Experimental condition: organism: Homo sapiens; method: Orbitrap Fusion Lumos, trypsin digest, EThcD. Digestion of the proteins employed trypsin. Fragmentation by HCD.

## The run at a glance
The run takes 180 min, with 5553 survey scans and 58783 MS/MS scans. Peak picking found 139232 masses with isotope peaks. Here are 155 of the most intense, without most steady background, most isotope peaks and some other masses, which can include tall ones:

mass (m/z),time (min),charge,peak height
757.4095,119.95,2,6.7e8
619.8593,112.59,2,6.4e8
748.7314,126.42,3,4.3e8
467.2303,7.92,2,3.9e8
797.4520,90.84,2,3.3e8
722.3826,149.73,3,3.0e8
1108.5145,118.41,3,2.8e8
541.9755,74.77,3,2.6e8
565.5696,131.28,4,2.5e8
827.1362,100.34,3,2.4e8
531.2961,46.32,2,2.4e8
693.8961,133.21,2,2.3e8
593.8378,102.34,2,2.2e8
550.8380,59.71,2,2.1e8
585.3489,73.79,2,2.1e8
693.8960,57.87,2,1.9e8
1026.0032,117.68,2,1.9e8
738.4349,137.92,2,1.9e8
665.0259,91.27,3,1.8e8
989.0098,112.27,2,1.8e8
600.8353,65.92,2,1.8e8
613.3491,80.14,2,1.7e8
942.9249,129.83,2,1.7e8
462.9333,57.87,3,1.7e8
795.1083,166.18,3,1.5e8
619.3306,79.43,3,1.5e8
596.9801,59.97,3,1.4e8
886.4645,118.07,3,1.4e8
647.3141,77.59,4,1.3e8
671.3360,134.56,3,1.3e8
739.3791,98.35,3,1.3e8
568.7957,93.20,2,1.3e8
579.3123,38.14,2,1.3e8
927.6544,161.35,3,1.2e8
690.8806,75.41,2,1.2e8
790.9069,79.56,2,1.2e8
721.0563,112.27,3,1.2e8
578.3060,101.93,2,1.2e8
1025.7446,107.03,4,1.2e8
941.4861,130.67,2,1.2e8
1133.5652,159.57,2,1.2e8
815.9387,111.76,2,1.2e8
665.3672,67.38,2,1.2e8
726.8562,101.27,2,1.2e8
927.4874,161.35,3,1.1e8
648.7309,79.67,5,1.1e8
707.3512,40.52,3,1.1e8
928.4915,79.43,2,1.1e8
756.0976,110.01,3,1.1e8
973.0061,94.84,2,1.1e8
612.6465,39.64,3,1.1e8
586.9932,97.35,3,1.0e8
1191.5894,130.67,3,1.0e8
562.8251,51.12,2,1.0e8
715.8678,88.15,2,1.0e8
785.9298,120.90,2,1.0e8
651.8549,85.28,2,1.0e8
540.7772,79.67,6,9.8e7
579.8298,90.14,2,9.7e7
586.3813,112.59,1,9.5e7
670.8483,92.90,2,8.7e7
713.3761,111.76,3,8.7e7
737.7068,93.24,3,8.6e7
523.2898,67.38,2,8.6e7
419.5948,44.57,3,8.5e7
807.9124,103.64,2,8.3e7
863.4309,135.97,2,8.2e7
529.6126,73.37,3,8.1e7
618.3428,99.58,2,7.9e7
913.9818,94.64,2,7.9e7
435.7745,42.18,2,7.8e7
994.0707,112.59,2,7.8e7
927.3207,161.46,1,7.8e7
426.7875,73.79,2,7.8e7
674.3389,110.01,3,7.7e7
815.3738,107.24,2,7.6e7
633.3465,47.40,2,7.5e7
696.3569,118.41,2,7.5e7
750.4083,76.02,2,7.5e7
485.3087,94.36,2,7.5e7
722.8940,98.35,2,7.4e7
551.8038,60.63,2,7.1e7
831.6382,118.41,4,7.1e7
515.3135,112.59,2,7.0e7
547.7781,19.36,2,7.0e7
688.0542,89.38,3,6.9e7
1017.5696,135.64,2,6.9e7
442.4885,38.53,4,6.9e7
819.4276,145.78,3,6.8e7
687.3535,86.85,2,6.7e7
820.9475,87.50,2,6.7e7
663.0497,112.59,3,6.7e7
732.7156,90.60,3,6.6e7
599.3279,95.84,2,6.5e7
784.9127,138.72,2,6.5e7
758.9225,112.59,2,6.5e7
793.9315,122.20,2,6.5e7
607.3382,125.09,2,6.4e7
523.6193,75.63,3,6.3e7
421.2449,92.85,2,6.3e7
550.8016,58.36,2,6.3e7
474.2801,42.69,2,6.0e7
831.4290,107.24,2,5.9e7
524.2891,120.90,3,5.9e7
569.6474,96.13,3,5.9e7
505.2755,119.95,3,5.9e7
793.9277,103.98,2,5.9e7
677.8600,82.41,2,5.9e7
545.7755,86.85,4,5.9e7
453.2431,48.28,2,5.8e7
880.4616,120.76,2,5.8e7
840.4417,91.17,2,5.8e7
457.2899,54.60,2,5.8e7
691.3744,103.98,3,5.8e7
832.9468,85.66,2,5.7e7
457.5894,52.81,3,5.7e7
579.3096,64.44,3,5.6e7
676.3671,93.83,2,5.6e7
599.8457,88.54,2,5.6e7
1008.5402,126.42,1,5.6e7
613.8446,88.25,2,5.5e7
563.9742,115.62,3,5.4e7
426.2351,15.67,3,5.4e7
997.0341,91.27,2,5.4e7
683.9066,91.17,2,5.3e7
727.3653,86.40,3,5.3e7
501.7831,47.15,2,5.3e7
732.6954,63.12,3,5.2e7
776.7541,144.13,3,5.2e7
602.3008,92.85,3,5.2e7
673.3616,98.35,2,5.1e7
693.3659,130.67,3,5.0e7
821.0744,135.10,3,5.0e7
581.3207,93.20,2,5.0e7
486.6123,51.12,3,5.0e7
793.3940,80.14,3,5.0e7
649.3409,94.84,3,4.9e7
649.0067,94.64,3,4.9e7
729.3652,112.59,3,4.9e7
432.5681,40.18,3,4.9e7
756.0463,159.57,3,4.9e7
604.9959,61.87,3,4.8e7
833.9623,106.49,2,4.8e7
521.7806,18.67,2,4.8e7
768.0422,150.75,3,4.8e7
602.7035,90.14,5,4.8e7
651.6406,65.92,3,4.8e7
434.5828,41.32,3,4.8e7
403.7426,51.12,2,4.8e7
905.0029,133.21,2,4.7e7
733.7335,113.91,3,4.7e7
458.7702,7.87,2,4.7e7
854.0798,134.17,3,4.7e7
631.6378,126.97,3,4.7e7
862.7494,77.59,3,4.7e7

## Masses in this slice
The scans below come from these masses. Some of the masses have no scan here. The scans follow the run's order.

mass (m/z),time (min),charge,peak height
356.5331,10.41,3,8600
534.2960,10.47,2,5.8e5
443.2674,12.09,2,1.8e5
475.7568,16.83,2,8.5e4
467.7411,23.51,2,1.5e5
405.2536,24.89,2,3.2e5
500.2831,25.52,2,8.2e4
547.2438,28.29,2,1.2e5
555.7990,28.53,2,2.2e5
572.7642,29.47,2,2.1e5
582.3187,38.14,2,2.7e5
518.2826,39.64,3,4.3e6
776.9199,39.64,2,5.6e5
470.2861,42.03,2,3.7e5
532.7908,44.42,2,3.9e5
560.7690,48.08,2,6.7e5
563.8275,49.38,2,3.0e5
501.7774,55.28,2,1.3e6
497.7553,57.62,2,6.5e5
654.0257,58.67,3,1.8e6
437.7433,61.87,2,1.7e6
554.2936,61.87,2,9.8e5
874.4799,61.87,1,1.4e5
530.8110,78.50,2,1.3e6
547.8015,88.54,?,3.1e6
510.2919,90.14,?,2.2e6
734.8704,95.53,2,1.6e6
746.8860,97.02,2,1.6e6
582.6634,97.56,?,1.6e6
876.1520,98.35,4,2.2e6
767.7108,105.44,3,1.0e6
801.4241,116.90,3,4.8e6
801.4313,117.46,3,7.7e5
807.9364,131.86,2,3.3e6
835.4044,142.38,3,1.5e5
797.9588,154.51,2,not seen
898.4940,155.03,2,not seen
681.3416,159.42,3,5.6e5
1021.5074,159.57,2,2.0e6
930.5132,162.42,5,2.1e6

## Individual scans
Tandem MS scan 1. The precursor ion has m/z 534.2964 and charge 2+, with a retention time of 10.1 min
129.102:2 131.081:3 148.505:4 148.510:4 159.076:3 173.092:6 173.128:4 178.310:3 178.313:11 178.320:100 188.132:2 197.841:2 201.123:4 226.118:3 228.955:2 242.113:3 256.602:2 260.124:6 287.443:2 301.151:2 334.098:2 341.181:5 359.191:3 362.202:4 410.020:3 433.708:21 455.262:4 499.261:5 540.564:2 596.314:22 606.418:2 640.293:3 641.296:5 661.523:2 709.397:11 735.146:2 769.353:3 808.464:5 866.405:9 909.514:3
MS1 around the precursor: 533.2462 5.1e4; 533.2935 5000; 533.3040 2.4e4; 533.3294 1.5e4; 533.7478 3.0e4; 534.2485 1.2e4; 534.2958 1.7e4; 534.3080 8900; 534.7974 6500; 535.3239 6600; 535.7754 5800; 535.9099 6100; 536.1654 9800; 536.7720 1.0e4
Annotated peaks: y4 362.202, y5 +H 499.261, y6 +P 596.314, y7 +L 709.397, y8 +V 808.464, y9 +T 909.514, y9^2 455.262, b2 +SA 159.076, b3 +T 260.124, b4 +V 359.191, y1-18 129.102, b3-18 242.113, b4-18 341.181, a2 131.081
Putative IDs:
* SATVLPHGTGK: 0.99

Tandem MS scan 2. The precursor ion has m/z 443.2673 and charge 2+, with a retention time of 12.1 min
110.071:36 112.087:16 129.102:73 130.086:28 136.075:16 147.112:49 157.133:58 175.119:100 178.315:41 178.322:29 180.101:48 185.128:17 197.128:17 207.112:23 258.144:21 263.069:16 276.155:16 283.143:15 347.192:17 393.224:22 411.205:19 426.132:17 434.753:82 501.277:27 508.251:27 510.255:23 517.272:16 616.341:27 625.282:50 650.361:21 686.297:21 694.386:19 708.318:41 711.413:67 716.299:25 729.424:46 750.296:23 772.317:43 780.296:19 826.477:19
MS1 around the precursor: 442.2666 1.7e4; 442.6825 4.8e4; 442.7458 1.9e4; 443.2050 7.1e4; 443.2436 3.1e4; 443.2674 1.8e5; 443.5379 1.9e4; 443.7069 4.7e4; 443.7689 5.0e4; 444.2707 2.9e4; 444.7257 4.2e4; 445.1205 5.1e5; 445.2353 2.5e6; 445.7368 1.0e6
Annotated peaks: y1 +R 175.119, y5 517.272, y6 +V 616.341, y7 +L 729.424, b7 711.413, b7-17 694.386, parent-17^2 434.753, immonium R-17 112.087
Putative IDs:
* RLVAVGDR: 0.85

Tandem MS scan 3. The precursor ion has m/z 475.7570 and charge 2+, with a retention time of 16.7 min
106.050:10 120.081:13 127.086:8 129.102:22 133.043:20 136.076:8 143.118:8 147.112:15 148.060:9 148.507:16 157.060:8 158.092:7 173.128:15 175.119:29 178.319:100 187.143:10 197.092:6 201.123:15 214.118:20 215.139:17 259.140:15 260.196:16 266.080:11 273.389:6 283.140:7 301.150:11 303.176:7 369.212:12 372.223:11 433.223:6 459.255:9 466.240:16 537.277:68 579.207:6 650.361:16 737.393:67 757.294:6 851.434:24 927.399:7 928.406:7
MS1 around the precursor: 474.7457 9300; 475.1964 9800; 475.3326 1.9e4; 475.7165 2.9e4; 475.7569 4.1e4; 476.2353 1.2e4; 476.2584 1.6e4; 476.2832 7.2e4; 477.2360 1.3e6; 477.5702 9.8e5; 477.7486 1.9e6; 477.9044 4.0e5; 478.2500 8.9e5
Annotated peaks: y1 +R 175.119, y2 +Q 303.176, y3 +Y 466.240, y4 +A 537.277, y5 +I 650.361, y6 +S 737.393, y7 +N 851.434, b2 +VN 214.118, b3 +S 301.150, y1-17 158.092, b2-17 197.092, b3-18 283.140, int SI-28 173.128, int SI 201.123, immonium Y 136.076
Putative IDs:
* VNSIAYQR: 0.99

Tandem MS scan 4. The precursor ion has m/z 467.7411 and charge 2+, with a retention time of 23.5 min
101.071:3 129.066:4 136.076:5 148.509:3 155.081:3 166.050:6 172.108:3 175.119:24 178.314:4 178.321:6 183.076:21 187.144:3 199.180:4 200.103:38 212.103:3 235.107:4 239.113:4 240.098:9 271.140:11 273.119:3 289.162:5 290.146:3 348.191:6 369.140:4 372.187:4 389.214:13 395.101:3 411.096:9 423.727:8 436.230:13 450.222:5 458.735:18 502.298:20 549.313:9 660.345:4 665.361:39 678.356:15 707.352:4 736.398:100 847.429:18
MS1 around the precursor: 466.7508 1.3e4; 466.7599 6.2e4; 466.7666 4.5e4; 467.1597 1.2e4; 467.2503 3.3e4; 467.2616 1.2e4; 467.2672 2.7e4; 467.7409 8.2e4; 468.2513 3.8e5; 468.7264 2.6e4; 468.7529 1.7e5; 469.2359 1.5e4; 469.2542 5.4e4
Annotated peaks: y1 +R 175.119, y2 +N 289.162, y3 +F 436.230, y4 +L 549.313, y5 +E 678.356, y5-18 660.345, b2-18 239.113, b2-17 240.098, b3-17 369.140, a1 101.071, parent-18^2 458.735
Putative IDs:
* QQELFNR: 0.99

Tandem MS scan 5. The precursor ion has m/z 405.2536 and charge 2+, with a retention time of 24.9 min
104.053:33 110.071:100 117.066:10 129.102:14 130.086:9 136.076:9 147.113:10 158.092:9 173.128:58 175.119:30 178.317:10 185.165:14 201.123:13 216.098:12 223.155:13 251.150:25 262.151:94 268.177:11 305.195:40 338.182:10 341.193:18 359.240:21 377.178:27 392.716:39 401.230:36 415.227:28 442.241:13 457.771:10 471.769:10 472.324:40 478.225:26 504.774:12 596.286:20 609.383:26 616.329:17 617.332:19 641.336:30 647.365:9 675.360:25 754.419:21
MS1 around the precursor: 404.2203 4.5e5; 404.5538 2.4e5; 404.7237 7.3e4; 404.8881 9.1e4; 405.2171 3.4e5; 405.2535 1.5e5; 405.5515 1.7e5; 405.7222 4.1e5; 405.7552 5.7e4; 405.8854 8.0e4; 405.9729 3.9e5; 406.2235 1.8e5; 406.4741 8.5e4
Annotated peaks: y1 +R 175.119, y3 +AI 359.240, y4 +L 472.324, y5 +H 609.383, y5^2 305.195, b2 +SI 201.123, b3 +H 338.182, y1-17 158.092, a2 173.128, immonium H 110.071
Putative IDs:
* SIHLAIR: 0.70
* SLHLALR: 0.20
Leucine and isoleucine cannot be told apart here.
Likely also present: MGASILAQTHGK (3+, m/z 405.22): y1 147.113, y3 341.193, y4 442.241, y6 641.336, y7 754.419

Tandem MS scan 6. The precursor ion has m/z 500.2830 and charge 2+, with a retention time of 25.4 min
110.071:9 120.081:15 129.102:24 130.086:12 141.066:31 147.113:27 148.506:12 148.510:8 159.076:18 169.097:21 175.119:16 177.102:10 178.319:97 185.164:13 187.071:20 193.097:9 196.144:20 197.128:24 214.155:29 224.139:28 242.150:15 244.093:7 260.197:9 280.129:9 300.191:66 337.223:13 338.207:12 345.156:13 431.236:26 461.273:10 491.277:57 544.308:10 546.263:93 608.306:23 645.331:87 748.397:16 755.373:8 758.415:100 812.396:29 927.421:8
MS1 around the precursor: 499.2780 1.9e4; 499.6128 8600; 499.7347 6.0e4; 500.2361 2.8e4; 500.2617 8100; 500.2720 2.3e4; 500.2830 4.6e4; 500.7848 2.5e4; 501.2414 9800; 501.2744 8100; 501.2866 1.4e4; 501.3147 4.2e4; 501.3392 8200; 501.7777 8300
Annotated peaks: y1 +R 175.119, y3 +QQ 431.236, y4 +D 546.263, y5 +V 645.331, y6 +L 758.415, b2 +QL 242.150, b2-18 224.139, b3-18 337.223, b3-17 338.207, a2 214.155, parent-18^2 491.277, int DQ 244.093
Putative IDs:
* QLLVDQQR: 0.99

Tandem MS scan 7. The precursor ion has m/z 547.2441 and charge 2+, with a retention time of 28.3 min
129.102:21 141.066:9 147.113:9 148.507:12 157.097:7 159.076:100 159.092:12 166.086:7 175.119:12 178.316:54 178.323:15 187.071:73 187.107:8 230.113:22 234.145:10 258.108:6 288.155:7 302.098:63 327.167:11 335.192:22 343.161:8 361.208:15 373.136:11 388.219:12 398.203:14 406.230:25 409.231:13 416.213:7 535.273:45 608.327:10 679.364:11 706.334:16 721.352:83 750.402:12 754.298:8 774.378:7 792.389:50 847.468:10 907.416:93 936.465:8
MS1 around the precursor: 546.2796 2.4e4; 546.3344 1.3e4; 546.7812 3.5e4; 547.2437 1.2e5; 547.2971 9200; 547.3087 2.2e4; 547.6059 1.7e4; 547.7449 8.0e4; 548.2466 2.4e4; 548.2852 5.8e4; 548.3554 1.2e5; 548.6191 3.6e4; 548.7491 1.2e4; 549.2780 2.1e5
Annotated peaks: y1 +K 147.113, y2 +S 234.145, y3 +T 335.192, y4 +A 406.230, y5 +E 535.273, y6 +W 721.352, y7 +A 792.389, y8 +D 907.416, b2 +DA 187.071, b3 +D 302.098, b4 +A 373.136, y1-18 129.102, y4-18 388.219, y7-18 774.378, a2 159.076, int ADA 258.108, immonium W 159.092
Putative IDs:
* DADAWEATSK: 0.99

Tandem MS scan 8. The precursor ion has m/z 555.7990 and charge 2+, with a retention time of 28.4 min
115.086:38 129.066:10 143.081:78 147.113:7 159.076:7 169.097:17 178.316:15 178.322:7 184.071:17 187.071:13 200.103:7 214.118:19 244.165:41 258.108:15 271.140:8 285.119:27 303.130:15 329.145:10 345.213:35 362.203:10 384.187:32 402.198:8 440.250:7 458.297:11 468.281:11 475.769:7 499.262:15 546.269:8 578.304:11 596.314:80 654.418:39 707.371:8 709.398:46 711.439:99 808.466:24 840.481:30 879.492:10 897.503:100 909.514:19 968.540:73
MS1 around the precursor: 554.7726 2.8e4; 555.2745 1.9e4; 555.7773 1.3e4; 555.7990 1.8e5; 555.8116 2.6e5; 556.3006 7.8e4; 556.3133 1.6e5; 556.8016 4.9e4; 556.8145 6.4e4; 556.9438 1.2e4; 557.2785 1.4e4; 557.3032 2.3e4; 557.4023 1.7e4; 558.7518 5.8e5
Relative to scan 1, this peptide measures about 43.01 Da heavier. Recurring here: scan 1's y4, y5, y6, y7, y8 and y9. Moved by the same mass: that scan's b3 to 303.130, b4 to 402.198.
Annotated peaks: y1 +K 147.113, y4 +GTG 362.203, y5 +H 499.262, y6 +P 596.314, y7 +L 709.398, y8 +V 808.466, y9 +T 909.514, b3 +[Carbamyl]-SAT 303.130, b4 +V 402.198, y6-18 578.304, b2-18 184.071, b3-18 285.119, b4-18 384.187
Putative IDs:
* [Carbamyl]-SATVLPHGTGK: 0.80

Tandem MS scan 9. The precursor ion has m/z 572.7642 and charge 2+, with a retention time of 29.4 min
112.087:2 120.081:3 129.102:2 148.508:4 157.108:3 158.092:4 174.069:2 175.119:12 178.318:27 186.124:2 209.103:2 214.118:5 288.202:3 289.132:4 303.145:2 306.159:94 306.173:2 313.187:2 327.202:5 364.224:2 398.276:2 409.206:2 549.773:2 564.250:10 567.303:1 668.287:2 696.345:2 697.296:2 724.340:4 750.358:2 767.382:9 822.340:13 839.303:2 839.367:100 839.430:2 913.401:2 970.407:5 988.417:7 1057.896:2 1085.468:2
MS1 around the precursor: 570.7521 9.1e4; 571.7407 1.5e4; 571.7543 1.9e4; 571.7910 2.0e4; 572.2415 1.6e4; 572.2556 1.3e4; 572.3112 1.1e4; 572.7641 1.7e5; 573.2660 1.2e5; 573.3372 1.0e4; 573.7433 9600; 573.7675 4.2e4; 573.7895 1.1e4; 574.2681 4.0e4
Annotated peaks: y1 +R 175.119, y2 +M 306.159, y5 +FED 697.296, y7 +YQ 988.417, b5 724.340, b6 +D 839.367, b7 +M 970.407, y1-18 157.108, y1-17 158.092, y2-17 289.132, b2-17 303.145, b6-17 822.340, a5 696.345, parent-17^2 564.250, immonium R-17 112.087, immonium F 120.081
Putative IDs:
* RYQFEDMR: 0.99

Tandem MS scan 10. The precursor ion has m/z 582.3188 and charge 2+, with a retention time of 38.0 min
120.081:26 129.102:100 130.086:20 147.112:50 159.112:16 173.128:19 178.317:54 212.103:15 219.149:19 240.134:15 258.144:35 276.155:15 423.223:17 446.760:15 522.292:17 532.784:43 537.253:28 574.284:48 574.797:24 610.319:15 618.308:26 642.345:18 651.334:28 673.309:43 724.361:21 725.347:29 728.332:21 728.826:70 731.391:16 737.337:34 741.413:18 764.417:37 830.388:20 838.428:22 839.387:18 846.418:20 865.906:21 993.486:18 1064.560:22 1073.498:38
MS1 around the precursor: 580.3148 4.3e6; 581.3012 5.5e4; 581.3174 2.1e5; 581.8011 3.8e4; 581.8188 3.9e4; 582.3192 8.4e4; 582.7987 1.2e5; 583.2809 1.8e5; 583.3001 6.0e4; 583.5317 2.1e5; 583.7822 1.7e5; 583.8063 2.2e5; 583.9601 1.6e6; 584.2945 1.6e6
Annotated peaks: y1 +K 147.112, y2 +E 276.155, y3 +F 423.223, y4 +V 522.292, y5 +E 651.334, y6 +I 764.417, y7^2 +K 446.760, y9 +GD 1064.560, y9^2 532.784, b6 642.345, b7 +V 741.413, y1-17 130.086, y2-18 258.144, a2 129.102, immonium F 120.081
Putative IDs:
* VGDKIEVFEK: 0.99

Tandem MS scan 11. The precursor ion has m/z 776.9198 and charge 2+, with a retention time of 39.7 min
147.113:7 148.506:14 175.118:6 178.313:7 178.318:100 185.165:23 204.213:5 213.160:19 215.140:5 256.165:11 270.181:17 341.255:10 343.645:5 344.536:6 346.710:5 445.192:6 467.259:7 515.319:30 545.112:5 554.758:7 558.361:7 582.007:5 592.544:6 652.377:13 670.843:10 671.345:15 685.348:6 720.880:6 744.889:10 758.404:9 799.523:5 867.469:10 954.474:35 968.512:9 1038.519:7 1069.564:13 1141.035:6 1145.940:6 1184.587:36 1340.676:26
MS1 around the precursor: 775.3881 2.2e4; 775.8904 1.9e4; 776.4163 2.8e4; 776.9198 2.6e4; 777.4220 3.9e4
Annotated peaks: y1 +K 147.113, y5 515.319, y6 +H 652.377, y8 +SQ 867.469, y9 +T 968.512, y10 +T 1069.564, y11 +D 1184.587, y13 +GV 1340.676, y13^2 670.843, b2 +LV 213.160, b3 +G 270.181, b10 1038.519, a2 185.165, int VGV 256.165, y13^2 isotope 671.345
Putative IDs:
* LVGVDTTSQHPASLK: 0.99

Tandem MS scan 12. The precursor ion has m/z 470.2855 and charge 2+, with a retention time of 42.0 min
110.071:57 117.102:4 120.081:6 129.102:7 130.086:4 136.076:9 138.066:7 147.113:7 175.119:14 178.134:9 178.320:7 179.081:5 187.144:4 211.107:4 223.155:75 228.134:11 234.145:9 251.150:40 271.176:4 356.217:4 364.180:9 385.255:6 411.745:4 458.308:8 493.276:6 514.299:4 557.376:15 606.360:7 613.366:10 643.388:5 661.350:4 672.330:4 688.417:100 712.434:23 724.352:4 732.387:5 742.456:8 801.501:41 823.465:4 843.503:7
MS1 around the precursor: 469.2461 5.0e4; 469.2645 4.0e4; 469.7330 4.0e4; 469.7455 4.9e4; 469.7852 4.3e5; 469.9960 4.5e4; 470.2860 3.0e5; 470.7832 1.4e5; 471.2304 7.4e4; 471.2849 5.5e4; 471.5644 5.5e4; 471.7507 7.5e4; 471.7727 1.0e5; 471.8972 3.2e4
Annotated peaks: y1 +R 175.119, y3 +PL 385.255, y4 +E 514.299, y5 +V 613.366, y6 +V 712.434, b2 +VQ 228.134, y2-17 271.176, y7-17 823.465, y7-18^2 411.745, b2-17 211.107
Putative IDs:
* VQVVEPLR: 0.95
Likely also present: HIMVGIIR (2+, m/z 469.78): b2 251.150, y4 458.308, y5 557.376, y6 688.417, y7 801.501

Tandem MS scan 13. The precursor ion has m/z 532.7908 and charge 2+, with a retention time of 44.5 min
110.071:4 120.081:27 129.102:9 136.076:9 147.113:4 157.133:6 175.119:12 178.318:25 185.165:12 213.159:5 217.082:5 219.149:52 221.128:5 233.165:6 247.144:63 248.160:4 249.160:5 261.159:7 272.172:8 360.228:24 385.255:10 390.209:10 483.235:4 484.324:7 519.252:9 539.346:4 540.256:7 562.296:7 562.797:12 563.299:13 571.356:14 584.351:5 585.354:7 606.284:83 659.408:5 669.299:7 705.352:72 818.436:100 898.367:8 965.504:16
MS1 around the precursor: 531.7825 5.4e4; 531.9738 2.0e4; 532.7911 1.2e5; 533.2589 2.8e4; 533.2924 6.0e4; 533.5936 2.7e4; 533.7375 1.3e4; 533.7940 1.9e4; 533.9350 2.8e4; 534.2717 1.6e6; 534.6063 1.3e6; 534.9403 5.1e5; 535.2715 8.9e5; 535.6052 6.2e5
Annotated peaks: y1 +R 175.119, y3 +SQ 390.209, y4 +E 519.252, y5 +S 606.284, y6 +V 705.352, y7 +L 818.436, y8 +F 965.504, b2 +VF 247.144, b3 +L 360.228, a2 219.149, int LV-28 185.165, int LV 213.159, int SE 217.082, int FL-28 233.165, int FL 261.159, immonium F 120.081
Putative IDs:
* VFLVSESQR: 0.99
Likely also present: RYYGENDESVLPR (3+, m/z 533.26): y2 272.172, y3 385.255, b3 483.235, y4 484.324, b4 540.256, y5 571.356, b5 669.299, b7 898.367

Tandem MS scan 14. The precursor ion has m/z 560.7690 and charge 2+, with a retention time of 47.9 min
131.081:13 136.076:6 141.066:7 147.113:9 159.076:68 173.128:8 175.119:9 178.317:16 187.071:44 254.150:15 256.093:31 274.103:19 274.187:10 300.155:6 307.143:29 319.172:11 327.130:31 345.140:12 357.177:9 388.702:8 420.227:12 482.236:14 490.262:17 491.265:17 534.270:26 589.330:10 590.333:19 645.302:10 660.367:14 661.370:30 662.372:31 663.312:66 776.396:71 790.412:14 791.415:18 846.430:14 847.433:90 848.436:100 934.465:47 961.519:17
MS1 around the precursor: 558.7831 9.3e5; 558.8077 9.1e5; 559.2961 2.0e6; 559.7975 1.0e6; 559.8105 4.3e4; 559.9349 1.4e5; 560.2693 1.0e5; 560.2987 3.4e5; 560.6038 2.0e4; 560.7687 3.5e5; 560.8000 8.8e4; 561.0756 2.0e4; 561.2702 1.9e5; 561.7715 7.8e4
Annotated peaks: y1 +K 147.113, y2 +C[Carbamidomethyl] 307.143, y3 +L 420.227, y4 +N 534.270, y5 +E 663.312, y6 +I 776.396, y6^2 388.702, y7 +A 847.433, y8 +S 934.465, b2 +DA 187.071, b3 +S 274.103, b4 +A 345.140, y5-18 645.302, b3-18 256.093, b4-18 327.130, a2 159.076, int IEN 357.177
Putative IDs:
* DASAIENLC[Carbamidomethyl]K: 0.99
Likely also present: ASLGEAVSEVR (2+, m/z 559.30): y1 175.119, y2 274.187, y4 490.262, y5 589.330, y6 660.367, y8 846.430

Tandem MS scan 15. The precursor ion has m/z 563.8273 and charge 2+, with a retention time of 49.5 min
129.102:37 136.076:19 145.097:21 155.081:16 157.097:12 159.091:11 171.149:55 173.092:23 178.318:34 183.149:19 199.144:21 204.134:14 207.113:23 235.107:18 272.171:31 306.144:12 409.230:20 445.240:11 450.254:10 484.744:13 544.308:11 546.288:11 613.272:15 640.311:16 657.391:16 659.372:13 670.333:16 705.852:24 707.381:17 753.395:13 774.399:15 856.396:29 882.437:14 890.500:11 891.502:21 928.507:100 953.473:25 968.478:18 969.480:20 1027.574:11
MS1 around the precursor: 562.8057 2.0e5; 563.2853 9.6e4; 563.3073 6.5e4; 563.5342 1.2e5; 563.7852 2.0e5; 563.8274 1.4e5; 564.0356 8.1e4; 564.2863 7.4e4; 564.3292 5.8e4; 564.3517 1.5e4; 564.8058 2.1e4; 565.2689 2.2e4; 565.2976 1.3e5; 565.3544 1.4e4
Annotated peaks: y4 445.240, y5 +V 544.308, y6 +L 657.391, y9 +GDV 928.507, y10 +V 1027.574, b2 +VV 199.144, y1-18 129.102, a2 171.149
Putative IDs:
* VVGDVLVNSPK: 0.99
Likely also present: ATAELC[Carbamidomethyl]IYKG (2+, m/z 563.28): b2 173.092, y2 204.134, y5 640.311, y6 753.395, y7 882.437, y8 953.473

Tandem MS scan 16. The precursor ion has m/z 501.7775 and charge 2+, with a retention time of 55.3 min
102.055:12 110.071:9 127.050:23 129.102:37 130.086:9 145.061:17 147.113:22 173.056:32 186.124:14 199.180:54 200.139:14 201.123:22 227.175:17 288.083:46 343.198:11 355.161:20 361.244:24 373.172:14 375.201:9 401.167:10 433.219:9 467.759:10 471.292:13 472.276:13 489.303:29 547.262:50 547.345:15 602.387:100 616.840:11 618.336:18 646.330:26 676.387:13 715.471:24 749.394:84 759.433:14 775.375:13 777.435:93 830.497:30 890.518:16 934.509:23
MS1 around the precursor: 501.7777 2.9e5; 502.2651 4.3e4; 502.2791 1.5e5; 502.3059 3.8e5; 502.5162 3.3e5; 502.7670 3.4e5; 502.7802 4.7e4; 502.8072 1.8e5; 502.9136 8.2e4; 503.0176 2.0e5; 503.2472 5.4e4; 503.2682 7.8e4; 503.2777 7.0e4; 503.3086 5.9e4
Annotated peaks: y1 +K 147.113, y3 +TL 361.244, y4 +Q 489.303, y5 +I 602.387, y6 +I 715.471, y7 +D 830.497, b2 +GD 173.056, b3 +D 288.083, b4 +I 401.167, y1-18 129.102, y1-17 130.086, y4-18 471.292, y4-17 472.276, a2 145.061, a4 373.172, int IQT 343.198
Putative IDs:
* GDDIIQTLK: 0.99

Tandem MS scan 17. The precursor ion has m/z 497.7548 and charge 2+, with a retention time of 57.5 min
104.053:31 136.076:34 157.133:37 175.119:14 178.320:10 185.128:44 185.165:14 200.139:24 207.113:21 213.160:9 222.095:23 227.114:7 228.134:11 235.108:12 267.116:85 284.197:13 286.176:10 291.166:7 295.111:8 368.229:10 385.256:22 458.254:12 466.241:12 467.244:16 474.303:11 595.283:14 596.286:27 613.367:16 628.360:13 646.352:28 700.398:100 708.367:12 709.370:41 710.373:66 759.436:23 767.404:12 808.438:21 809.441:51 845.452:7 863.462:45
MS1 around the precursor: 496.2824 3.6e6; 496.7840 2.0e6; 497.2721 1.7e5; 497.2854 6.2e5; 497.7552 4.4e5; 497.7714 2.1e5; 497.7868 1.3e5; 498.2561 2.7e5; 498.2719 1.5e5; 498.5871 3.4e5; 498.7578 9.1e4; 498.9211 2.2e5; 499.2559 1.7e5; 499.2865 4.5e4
Annotated peaks: y1 +R 175.119, y3 +PI 385.256, y5 +DL 613.367, y6 +S 700.398, y7 +Y 863.462, b2 +MY 295.111, y3-17 368.229, y7-18 845.452, a2 267.116, immonium M 104.053, immonium Y 136.076
Putative IDs:
* MYSDLPIR: 0.50
* MYSDLPLR: 0.50
Leucine and isoleucine cannot be told apart here.

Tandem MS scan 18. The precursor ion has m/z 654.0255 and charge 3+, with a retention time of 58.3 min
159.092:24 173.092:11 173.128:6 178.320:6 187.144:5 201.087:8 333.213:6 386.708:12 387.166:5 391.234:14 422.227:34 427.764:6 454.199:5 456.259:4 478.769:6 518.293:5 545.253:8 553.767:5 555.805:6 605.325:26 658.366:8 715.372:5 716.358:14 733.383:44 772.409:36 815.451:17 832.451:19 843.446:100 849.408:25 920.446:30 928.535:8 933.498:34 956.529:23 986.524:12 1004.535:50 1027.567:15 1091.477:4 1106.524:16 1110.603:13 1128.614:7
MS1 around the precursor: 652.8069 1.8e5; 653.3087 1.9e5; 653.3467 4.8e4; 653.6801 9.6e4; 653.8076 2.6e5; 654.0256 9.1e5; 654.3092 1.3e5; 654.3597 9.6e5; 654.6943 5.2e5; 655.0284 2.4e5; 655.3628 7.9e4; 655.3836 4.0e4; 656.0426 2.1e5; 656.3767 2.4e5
Annotated peaks: y3 +SVK 333.213, y5 +NA 518.293, y6 +S 605.325, y7 +Q 733.383, y8 +V 832.451, y9 +T 933.498, y10 +A 1004.535, b6 658.366, b7 +N 772.409, b7^2 386.708, b8 +A 843.446, b8^2 422.227, b9 +I 956.529, b9^2 478.769, b10 +A 1027.567, b11 +T 1128.614, y7-18 715.372, y7-17 716.358, y10-18 986.524, b11-18 1110.603, b11-18^2 555.805, a8 815.451, a9 928.535, int AT 173.092
Putative IDs:
* RPIYAGNAIATVQSNASVK: 0.99
Likely also present: AEWADQNTPFK (2+, m/z 653.81): b2 201.087, b3 387.166, y3 391.234, y7 849.408, y8 920.446, y9 1106.524

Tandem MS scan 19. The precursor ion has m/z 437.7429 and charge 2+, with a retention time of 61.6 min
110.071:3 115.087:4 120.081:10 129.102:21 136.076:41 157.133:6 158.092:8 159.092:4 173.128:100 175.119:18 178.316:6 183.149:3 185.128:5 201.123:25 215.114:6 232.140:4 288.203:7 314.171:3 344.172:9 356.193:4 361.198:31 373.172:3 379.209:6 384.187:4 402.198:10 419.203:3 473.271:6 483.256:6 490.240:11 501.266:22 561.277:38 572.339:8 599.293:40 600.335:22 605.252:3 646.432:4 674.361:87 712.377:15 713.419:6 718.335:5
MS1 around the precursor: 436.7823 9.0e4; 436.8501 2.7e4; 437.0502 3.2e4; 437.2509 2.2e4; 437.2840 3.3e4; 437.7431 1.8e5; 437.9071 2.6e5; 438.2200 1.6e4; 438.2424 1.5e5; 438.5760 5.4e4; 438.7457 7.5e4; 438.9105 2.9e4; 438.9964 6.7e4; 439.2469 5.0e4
Annotated peaks: y1 +R 175.119, y2 +W 361.198, y3 +E 490.240, y4 +A 561.277, y5 +L 674.361, b2 +SI 201.123, y1-17 158.092, y2-17 344.172, a2 173.128, int LA-28 157.133, int LA 185.128, int LAE 314.171, immonium W 159.092
Putative IDs:
* SILAEWR: 0.90
Likely also present: KGTDVVLYGFGR (3+, m/z 437.91): y2 232.140, y3 379.209, b4 402.198, b5 501.266, y5 599.293, b6 600.335, y6 712.377, b7 713.419

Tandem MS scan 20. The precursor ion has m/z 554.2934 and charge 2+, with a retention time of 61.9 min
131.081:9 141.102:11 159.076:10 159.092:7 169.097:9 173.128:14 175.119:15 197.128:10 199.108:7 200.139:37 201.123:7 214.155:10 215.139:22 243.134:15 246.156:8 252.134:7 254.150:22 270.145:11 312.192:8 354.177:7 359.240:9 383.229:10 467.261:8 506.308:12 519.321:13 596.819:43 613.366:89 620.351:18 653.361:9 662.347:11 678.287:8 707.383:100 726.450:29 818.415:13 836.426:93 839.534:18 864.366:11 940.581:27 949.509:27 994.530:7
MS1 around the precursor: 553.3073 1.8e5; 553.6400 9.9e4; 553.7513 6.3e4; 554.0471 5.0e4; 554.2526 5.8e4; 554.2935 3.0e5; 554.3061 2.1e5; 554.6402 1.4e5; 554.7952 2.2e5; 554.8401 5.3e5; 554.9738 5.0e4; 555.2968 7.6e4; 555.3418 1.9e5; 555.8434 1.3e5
Annotated peaks: y1 +R 175.119, y3 +AL 359.240, y4 +F 506.308, y5 +N 620.351, y6 +S 707.383, y7 +E 836.426, y8 +L 949.509, b2 +AS 159.076, y7-18 818.415, b3-18 254.150, a2 131.081, int SL-28 173.128, int SL 201.123, int LE-28 215.139, int LE 243.134
Putative IDs:
* ASLESNFALR: 0.99
Likely also present: APTLLPGQALK (2+, m/z 554.84): b2 169.097, b3 270.145, b4 383.229, y6 613.366, y7 726.450, y8 839.534, y9 940.581

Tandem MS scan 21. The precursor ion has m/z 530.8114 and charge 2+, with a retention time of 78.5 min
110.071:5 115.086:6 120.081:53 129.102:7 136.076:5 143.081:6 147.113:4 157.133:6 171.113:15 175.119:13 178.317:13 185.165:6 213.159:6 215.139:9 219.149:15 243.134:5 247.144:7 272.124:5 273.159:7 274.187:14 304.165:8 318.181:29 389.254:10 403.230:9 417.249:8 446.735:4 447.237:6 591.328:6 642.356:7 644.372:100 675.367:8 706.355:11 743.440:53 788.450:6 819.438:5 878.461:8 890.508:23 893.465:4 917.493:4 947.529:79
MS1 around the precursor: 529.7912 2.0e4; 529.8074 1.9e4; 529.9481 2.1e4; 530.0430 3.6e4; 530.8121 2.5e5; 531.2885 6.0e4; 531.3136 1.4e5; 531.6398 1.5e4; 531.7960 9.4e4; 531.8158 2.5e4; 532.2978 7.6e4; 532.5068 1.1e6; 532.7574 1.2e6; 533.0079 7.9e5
Annotated peaks: y1 +R 175.119, y2 +V 274.187, y3 +E 403.230, y5 +LQ 644.372, y6 +V 743.440, y7 +F 890.508, y8 +G 947.529, b2 +IG 171.113, b3 +F 318.181, b4 +V 417.249, a4 389.254, int VL-28 185.165, int VL 213.159, int FV-28 219.149, int FV 247.144, int GFV 304.165, immonium F 120.081
Putative IDs:
* IGFVLQEVR: 0.99

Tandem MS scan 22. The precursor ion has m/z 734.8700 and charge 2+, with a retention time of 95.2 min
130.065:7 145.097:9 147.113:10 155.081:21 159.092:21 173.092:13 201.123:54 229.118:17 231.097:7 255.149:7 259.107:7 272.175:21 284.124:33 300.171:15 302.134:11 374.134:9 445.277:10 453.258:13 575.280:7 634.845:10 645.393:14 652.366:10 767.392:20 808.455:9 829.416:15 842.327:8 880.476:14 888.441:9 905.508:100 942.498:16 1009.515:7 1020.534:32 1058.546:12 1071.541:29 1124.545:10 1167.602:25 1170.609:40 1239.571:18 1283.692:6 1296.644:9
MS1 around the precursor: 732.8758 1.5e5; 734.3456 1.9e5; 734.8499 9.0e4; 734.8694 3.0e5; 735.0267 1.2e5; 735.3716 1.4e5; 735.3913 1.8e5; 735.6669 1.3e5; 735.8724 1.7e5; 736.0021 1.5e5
Annotated peaks: y1 +K 147.113, y4 +NLA 445.277, y6 +SL 645.393, y7 +Y 808.455, y8 +P 905.508, y8^2 453.258, y9 +D 1020.534, y10 +F 1167.602, y11 +E 1296.644, b2 +AT 173.092, b3 +E 302.134, y2-17 201.123, b2-18 155.081, b3-18 284.124, a2 145.097, int TE 231.097, int PYSLN 575.280
Putative IDs:
* ATEFDPYSLNLAK: 0.99
Likely also present: DLDDEIDTQYLK (2+, m/z 734.35): b2 229.118, y5 652.366, y6 767.392, y7 880.476, y8 1009.515, y9 1124.545, y10 1239.571

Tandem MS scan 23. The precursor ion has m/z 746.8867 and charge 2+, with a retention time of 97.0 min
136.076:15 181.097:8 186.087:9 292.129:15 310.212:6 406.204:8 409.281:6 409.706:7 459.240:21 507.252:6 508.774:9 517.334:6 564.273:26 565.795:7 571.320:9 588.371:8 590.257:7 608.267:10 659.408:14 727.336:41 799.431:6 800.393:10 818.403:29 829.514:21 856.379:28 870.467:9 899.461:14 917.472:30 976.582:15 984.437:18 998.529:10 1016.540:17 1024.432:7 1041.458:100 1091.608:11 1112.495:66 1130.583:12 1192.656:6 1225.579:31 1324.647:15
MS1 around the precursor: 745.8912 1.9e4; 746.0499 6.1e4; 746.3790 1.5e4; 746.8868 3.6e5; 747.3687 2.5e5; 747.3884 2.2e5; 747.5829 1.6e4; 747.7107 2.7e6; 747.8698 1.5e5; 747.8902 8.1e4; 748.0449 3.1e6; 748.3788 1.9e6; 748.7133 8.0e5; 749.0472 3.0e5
Annotated peaks: y5 517.334, y6 +A 588.371, y7 +A 659.408, y9 +GL 829.514, y10 +F 976.582, y11 +D 1091.608, y12 +T 1192.656, b2 +AN 186.087
Putative IDs:
* ANDTDFGLAAGLVTK: 0.40
* ANDTDFGLAAGIVTK: 0.40
* ANDTDFGLAAGVITK: 0.10
Likely also present: YQASGTPLVVIAGQEYGTGSSR (3+, m/z 747.71): b2 292.129, y4 406.204, y5 507.252, y6 564.273, b6 608.267, y7 727.336, b8 818.403, y8 856.379, b9 917.472, y9 984.437, b10 1016.540, y10 1041.458, y11 1112.495, y12 1225.579, y13 1324.647

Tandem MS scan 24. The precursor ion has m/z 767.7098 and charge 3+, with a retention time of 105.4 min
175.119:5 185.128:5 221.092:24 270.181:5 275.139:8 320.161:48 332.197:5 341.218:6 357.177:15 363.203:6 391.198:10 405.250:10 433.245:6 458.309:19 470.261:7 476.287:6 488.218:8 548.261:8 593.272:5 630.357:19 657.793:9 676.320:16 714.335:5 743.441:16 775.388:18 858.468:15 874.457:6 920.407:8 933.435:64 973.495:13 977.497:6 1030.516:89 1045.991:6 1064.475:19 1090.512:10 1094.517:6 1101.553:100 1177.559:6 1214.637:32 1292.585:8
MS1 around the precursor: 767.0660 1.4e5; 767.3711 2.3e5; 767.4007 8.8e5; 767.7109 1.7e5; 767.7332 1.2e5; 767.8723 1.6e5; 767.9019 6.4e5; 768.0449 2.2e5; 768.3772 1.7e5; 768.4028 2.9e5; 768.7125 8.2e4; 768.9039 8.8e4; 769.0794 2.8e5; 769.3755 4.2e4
Annotated peaks: y1 +R 175.119, y5 548.261, y6 +Q 676.320, y7 +V 775.388, y8 +V 874.457, y18^2 1045.991, y19^2 +P 1094.517, b12^2 714.335
Putative IDs:
* IPTLC[Carbamidomethyl]LHGQYDEVVQNAMGR: 0.90
Likely also present: YGVIAGDDIGDGLIR (2+, m/z 767.40): b2 221.092, b3 320.161, b4 433.245, y4 458.309, y6 630.357, y7 743.441, y8 858.468, y9 973.495, y10 1030.516, y11 1101.553, y12 1214.637

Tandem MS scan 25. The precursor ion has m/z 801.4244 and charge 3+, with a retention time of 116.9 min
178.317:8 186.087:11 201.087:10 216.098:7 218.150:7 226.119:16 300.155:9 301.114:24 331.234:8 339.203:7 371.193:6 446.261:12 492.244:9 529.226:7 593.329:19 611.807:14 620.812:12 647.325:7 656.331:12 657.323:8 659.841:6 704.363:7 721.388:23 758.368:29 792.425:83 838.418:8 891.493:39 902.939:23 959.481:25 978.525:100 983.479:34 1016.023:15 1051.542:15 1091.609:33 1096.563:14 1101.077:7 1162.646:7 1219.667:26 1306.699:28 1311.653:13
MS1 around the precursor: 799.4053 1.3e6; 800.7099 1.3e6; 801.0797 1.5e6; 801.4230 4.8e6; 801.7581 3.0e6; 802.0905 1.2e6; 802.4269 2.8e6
Annotated peaks: y2 +AK 218.150, y3 +L 331.234, y4 +D 446.261, y5 +F 593.329, y6 +Q 721.388, y7 +A 792.425, y8 +V 891.493, y9 +S 978.525, y10 +L 1091.609, y11 +A 1162.646, y12 +G 1219.667, y13 +S 1306.699, b2 +AN 186.087, b3 +D 301.114, b5 +LD 529.226, b6 +K 657.323, b7 +T 758.368, b9 +PQ 983.479, b9^2 492.244, b10 +I 1096.563, b12^2 +SG 620.812, b13 +A 1311.653, b13^2 656.331, y6-17 704.363, b12-18^2 611.807, b13-18^2 647.325, int SGA 216.098, int PQ 226.119, int DLA 300.155, int PQI 339.203
Putative IDs:
* ANDLDKTPQISGALSVAQFDLAK: 0.99

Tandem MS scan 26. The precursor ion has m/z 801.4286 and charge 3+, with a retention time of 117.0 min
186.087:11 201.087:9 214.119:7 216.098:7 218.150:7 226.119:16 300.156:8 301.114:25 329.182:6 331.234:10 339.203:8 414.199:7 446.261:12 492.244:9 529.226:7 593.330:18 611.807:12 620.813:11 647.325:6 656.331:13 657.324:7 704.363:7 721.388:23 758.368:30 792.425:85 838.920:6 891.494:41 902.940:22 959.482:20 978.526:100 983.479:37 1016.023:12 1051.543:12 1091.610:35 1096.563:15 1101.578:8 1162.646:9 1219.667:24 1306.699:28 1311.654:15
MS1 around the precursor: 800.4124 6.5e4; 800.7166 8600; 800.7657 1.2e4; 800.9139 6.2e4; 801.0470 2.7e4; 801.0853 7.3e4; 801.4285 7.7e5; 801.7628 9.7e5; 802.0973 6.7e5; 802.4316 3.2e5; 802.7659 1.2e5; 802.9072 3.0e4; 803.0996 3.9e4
The same precursor as scan 25 and at about the same time. Recurring here: that scan's y6, y7, y8, y9, y10, y11, y12 and y13.
Annotated peaks: y2 +AK 218.150, y3 +L 331.234, y4 +D 446.261, y5 +F 593.330, y6 +Q 721.388, y7 +A 792.425, y8 +V 891.494, y9 +S 978.526, y10 +L 1091.610, y11 +A 1162.646, y12 +G 1219.667, y13 +S 1306.699, b2 +AN 186.087, b3 +D 301.114, b4 +L 414.199, b5 +D 529.226, b6 +K 657.324, b7 +T 758.368, b9 +PQ 983.479, b9^2 492.244, b10 +I 1096.563, b12^2 +SG 620.813, b13 +A 1311.654, b13^2 656.331, y6-17 704.363, b12-18^2 611.807, b13-18^2 647.325, int SGA 216.098, int PQ 226.119, int DLA 300.156, int QIS 329.182, int PQI 339.203
Putative IDs:
* ANDLDKTPQISGALSVAQFDLAK: 0.90

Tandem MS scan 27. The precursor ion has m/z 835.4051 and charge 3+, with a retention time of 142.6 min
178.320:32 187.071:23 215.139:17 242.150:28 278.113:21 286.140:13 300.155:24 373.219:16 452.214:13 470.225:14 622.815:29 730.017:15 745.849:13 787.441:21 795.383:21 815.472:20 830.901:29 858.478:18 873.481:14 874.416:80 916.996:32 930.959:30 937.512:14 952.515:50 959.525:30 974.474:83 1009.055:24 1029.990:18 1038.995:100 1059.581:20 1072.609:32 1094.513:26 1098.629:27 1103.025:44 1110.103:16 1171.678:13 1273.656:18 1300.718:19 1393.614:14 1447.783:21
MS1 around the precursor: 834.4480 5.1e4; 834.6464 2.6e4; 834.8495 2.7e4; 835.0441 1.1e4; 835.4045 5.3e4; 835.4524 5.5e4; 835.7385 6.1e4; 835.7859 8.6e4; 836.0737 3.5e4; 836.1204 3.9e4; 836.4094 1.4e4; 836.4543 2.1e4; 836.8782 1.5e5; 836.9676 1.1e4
Annotated peaks: y6 815.472, y10^2 622.815, y12^2 +MD 745.849, y13^2 +V 795.383, y14^2 +A 830.901, y15^2 +S 874.416, y16^2 +L 930.959, y17^2 +S 974.474, y18^2 +E 1038.995, y19^2 +Q 1103.025, b2 +DA 187.071, b3 +L 300.155, y18-18^2 1029.990, y19-17^2 1094.513, int LQ 242.150
Putative IDs:
* DALQESLSAVMDNEADELELRR: 0.99
Likely also present: DGITTLASGLQFEVLTAGTGAKPTR (3+, m/z 835.45): b3 286.140, y3 373.219, y8 787.441, y9 858.478, y10 959.525, y11 1072.609, y12 1171.678, y13 1300.718, y14 1447.783

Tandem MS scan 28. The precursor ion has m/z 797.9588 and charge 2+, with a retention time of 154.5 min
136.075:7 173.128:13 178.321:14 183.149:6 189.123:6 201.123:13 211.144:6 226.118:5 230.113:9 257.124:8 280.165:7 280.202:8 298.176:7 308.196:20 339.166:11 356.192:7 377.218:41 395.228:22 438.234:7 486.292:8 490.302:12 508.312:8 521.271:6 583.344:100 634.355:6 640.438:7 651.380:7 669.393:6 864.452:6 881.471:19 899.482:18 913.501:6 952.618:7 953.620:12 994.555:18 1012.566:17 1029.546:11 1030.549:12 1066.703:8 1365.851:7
Annotated peaks: y2 +IG 189.123, y5 +PIS 486.292, y6 +P 583.344, b2 +QQ 257.124, b3 +V 356.192, b6 +VTL 669.393, b8 +TE 899.482, b9 +L 1012.566, b3-17 339.166, b4-17 438.234, b6-18 651.380, b8-18 881.471, b9-18 994.555, int VT-28 173.128, int LP-28 183.149, int VT 201.123, int LP 211.144, int PIS-18 280.165, int PIS 298.176, int LPP 308.196, int PPIS 395.228, int PPISI 508.312
Putative IDs:
* QQVVTLTELPPISIG: 0.99

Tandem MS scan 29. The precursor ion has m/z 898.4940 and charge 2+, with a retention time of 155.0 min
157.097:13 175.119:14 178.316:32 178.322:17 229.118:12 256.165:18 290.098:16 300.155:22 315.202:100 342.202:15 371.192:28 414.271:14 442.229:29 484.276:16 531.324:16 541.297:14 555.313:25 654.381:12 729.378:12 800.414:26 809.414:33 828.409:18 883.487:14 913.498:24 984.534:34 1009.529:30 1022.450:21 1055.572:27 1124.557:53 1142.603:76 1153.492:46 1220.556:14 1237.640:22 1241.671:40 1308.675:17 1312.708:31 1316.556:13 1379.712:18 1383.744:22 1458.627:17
Annotated peaks: y3 +PAK 315.202, y4 +V 414.271, y7 +DEA 729.378, y8 +A 800.414, y9 +L 913.498, y10 +A 984.534, y11 +A 1055.572, y12 +S 1142.603, y13 +V 1241.671, y14 +A 1312.708, y15 +A 1383.744, b2 +LD 229.118, b3 +I 342.202, b5 +AA 484.276, b6 +A 555.313, b7 +V 654.381, b10 +SAA 883.487, int IAA 256.165, int DIA 300.155, int DIAA 371.192
Putative IDs:
* LDIAAAVSAALADEAVPAK: 0.99

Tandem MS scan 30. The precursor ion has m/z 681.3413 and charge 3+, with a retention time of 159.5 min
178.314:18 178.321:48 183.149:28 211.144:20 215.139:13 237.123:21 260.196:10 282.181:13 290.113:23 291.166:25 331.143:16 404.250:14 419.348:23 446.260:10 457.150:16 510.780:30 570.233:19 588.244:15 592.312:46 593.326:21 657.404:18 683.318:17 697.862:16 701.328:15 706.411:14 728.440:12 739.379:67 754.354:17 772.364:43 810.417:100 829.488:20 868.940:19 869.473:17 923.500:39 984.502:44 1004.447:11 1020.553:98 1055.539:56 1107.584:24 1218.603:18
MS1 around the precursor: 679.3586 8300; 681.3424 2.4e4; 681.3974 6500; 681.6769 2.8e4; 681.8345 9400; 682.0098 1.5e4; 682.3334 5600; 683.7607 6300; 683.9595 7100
Annotated peaks: y3 +SGK 291.166, y4 +L 404.250, y6 +GM 592.312, y7 +F 739.379, y8 +A 810.417, y9 +L 923.500, y10 +P 1020.553, y10^2 510.780, y11 +S 1107.584, b5 588.244, b6 +L 701.328, b7 +A 772.364, b4-18 457.150, b5-18 570.233, b6-18 683.318, b7-18 754.354, b9-18 1004.447, int PL-28 183.149, int PL 211.144, int PLA 282.181, int C[Carbamidomethyl]GL 331.143
Putative IDs:
* EQC[Carbamidomethyl]GLLAYSPLAFGMLSGK: 0.99

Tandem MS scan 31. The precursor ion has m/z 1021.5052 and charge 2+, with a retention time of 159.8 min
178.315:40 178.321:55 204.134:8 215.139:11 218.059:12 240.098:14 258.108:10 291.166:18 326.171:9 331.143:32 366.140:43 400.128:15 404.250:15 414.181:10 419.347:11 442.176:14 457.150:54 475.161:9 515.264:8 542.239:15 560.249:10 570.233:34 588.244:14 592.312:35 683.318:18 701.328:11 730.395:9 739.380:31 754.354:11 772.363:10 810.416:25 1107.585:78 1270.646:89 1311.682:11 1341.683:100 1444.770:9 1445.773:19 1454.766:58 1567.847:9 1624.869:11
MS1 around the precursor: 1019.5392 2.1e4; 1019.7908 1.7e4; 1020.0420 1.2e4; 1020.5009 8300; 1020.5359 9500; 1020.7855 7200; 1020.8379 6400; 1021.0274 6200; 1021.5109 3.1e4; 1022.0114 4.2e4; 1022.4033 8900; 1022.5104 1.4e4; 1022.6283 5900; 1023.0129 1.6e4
Same neutral mass as scan 30, at another charge and at about the same time. Recurring here: that scan's b6, b7, y3, y4, y6, y7, y8 and y11.
Annotated peaks: y2 +GK 204.134, y3 +S 291.166, y4 +L 404.250, y6 +GM 592.312, y7 +F 739.380, y8 +A 810.416, y11 +SPL 1107.585, y12 +Y 1270.646, y13 +A 1341.683, y14 +L 1454.766, y15 +L 1567.847, y16 +G 1624.869, b2 +EQ 258.108, b4 +C[Carbamidomethyl]G 475.161, b5 +L 588.244, b6 +L 701.328, b7 +A 772.363, b2-18 240.098, b3-18 400.128, b4-18 457.150, b5-18 570.233, b6-18 683.318, b7-18 754.354, a5 560.249, int C[Carbamidomethyl]G 218.059, int C[Carbamidomethyl]GL 331.143
Putative IDs:
* EQC[Carbamidomethyl]GLLAYSPLAFGMLSGK: 0.99

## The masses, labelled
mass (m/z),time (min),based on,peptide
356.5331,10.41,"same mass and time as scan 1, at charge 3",SATVLPHGTGK
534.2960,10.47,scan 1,SATVLPHGTGK
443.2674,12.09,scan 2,RLVAVGDR
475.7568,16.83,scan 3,VNSIAYQR
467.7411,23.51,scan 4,QQELFNR
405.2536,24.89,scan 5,SIHLAIR (I or L uncertain)
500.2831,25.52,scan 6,QLLVDQQR
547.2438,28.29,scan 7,DADAWEATSK
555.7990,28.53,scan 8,[Carbamyl]-SATVLPHGTGK (uncertain)
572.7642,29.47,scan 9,RYQFEDMR
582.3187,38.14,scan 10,VGDKIEVFEK
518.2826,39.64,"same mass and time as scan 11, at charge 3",LVGVDTTSQHPASLK
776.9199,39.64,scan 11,LVGVDTTSQHPASLK
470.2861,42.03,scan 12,VQVVEPLR
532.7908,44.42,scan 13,VFLVSESQR
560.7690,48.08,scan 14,DASAIENLC[Carbamidomethyl]K
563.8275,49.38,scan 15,VVGDVLVNSPK
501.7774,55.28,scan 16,GDDIIQTLK
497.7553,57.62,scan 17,MYSDLPIR (I or L uncertain)
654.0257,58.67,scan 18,RPIYAGNAIATVQSNASVK
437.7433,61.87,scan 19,SILAEWR
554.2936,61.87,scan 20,ASLESNFALR
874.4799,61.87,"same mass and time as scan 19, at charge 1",SILAEWR
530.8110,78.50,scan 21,IGFVLQEVR
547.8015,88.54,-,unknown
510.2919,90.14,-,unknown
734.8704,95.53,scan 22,ATEFDPYSLNLAK
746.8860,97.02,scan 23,ANDTDFGLAAGLVTK (only a guess)
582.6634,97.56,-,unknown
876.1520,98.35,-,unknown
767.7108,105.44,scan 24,IPTLC[Carbamidomethyl]LHGQYDEVVQNAMGR
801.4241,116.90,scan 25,ANDLDKTPQISGALSVAQFDLAK
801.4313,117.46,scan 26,ANDLDKTPQISGALSVAQFDLAK
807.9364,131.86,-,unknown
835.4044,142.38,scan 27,DALQESLSAVMDNEADELELRR
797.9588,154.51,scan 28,QQVVTLTELPPISIG
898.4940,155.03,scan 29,LDIAAAVSAALADEAVPAK
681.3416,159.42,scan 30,EQC[Carbamidomethyl]GLLAYSPLAFGMLSGK
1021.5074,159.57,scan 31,EQC[Carbamidomethyl]GLLAYSPLAFGMLSGK
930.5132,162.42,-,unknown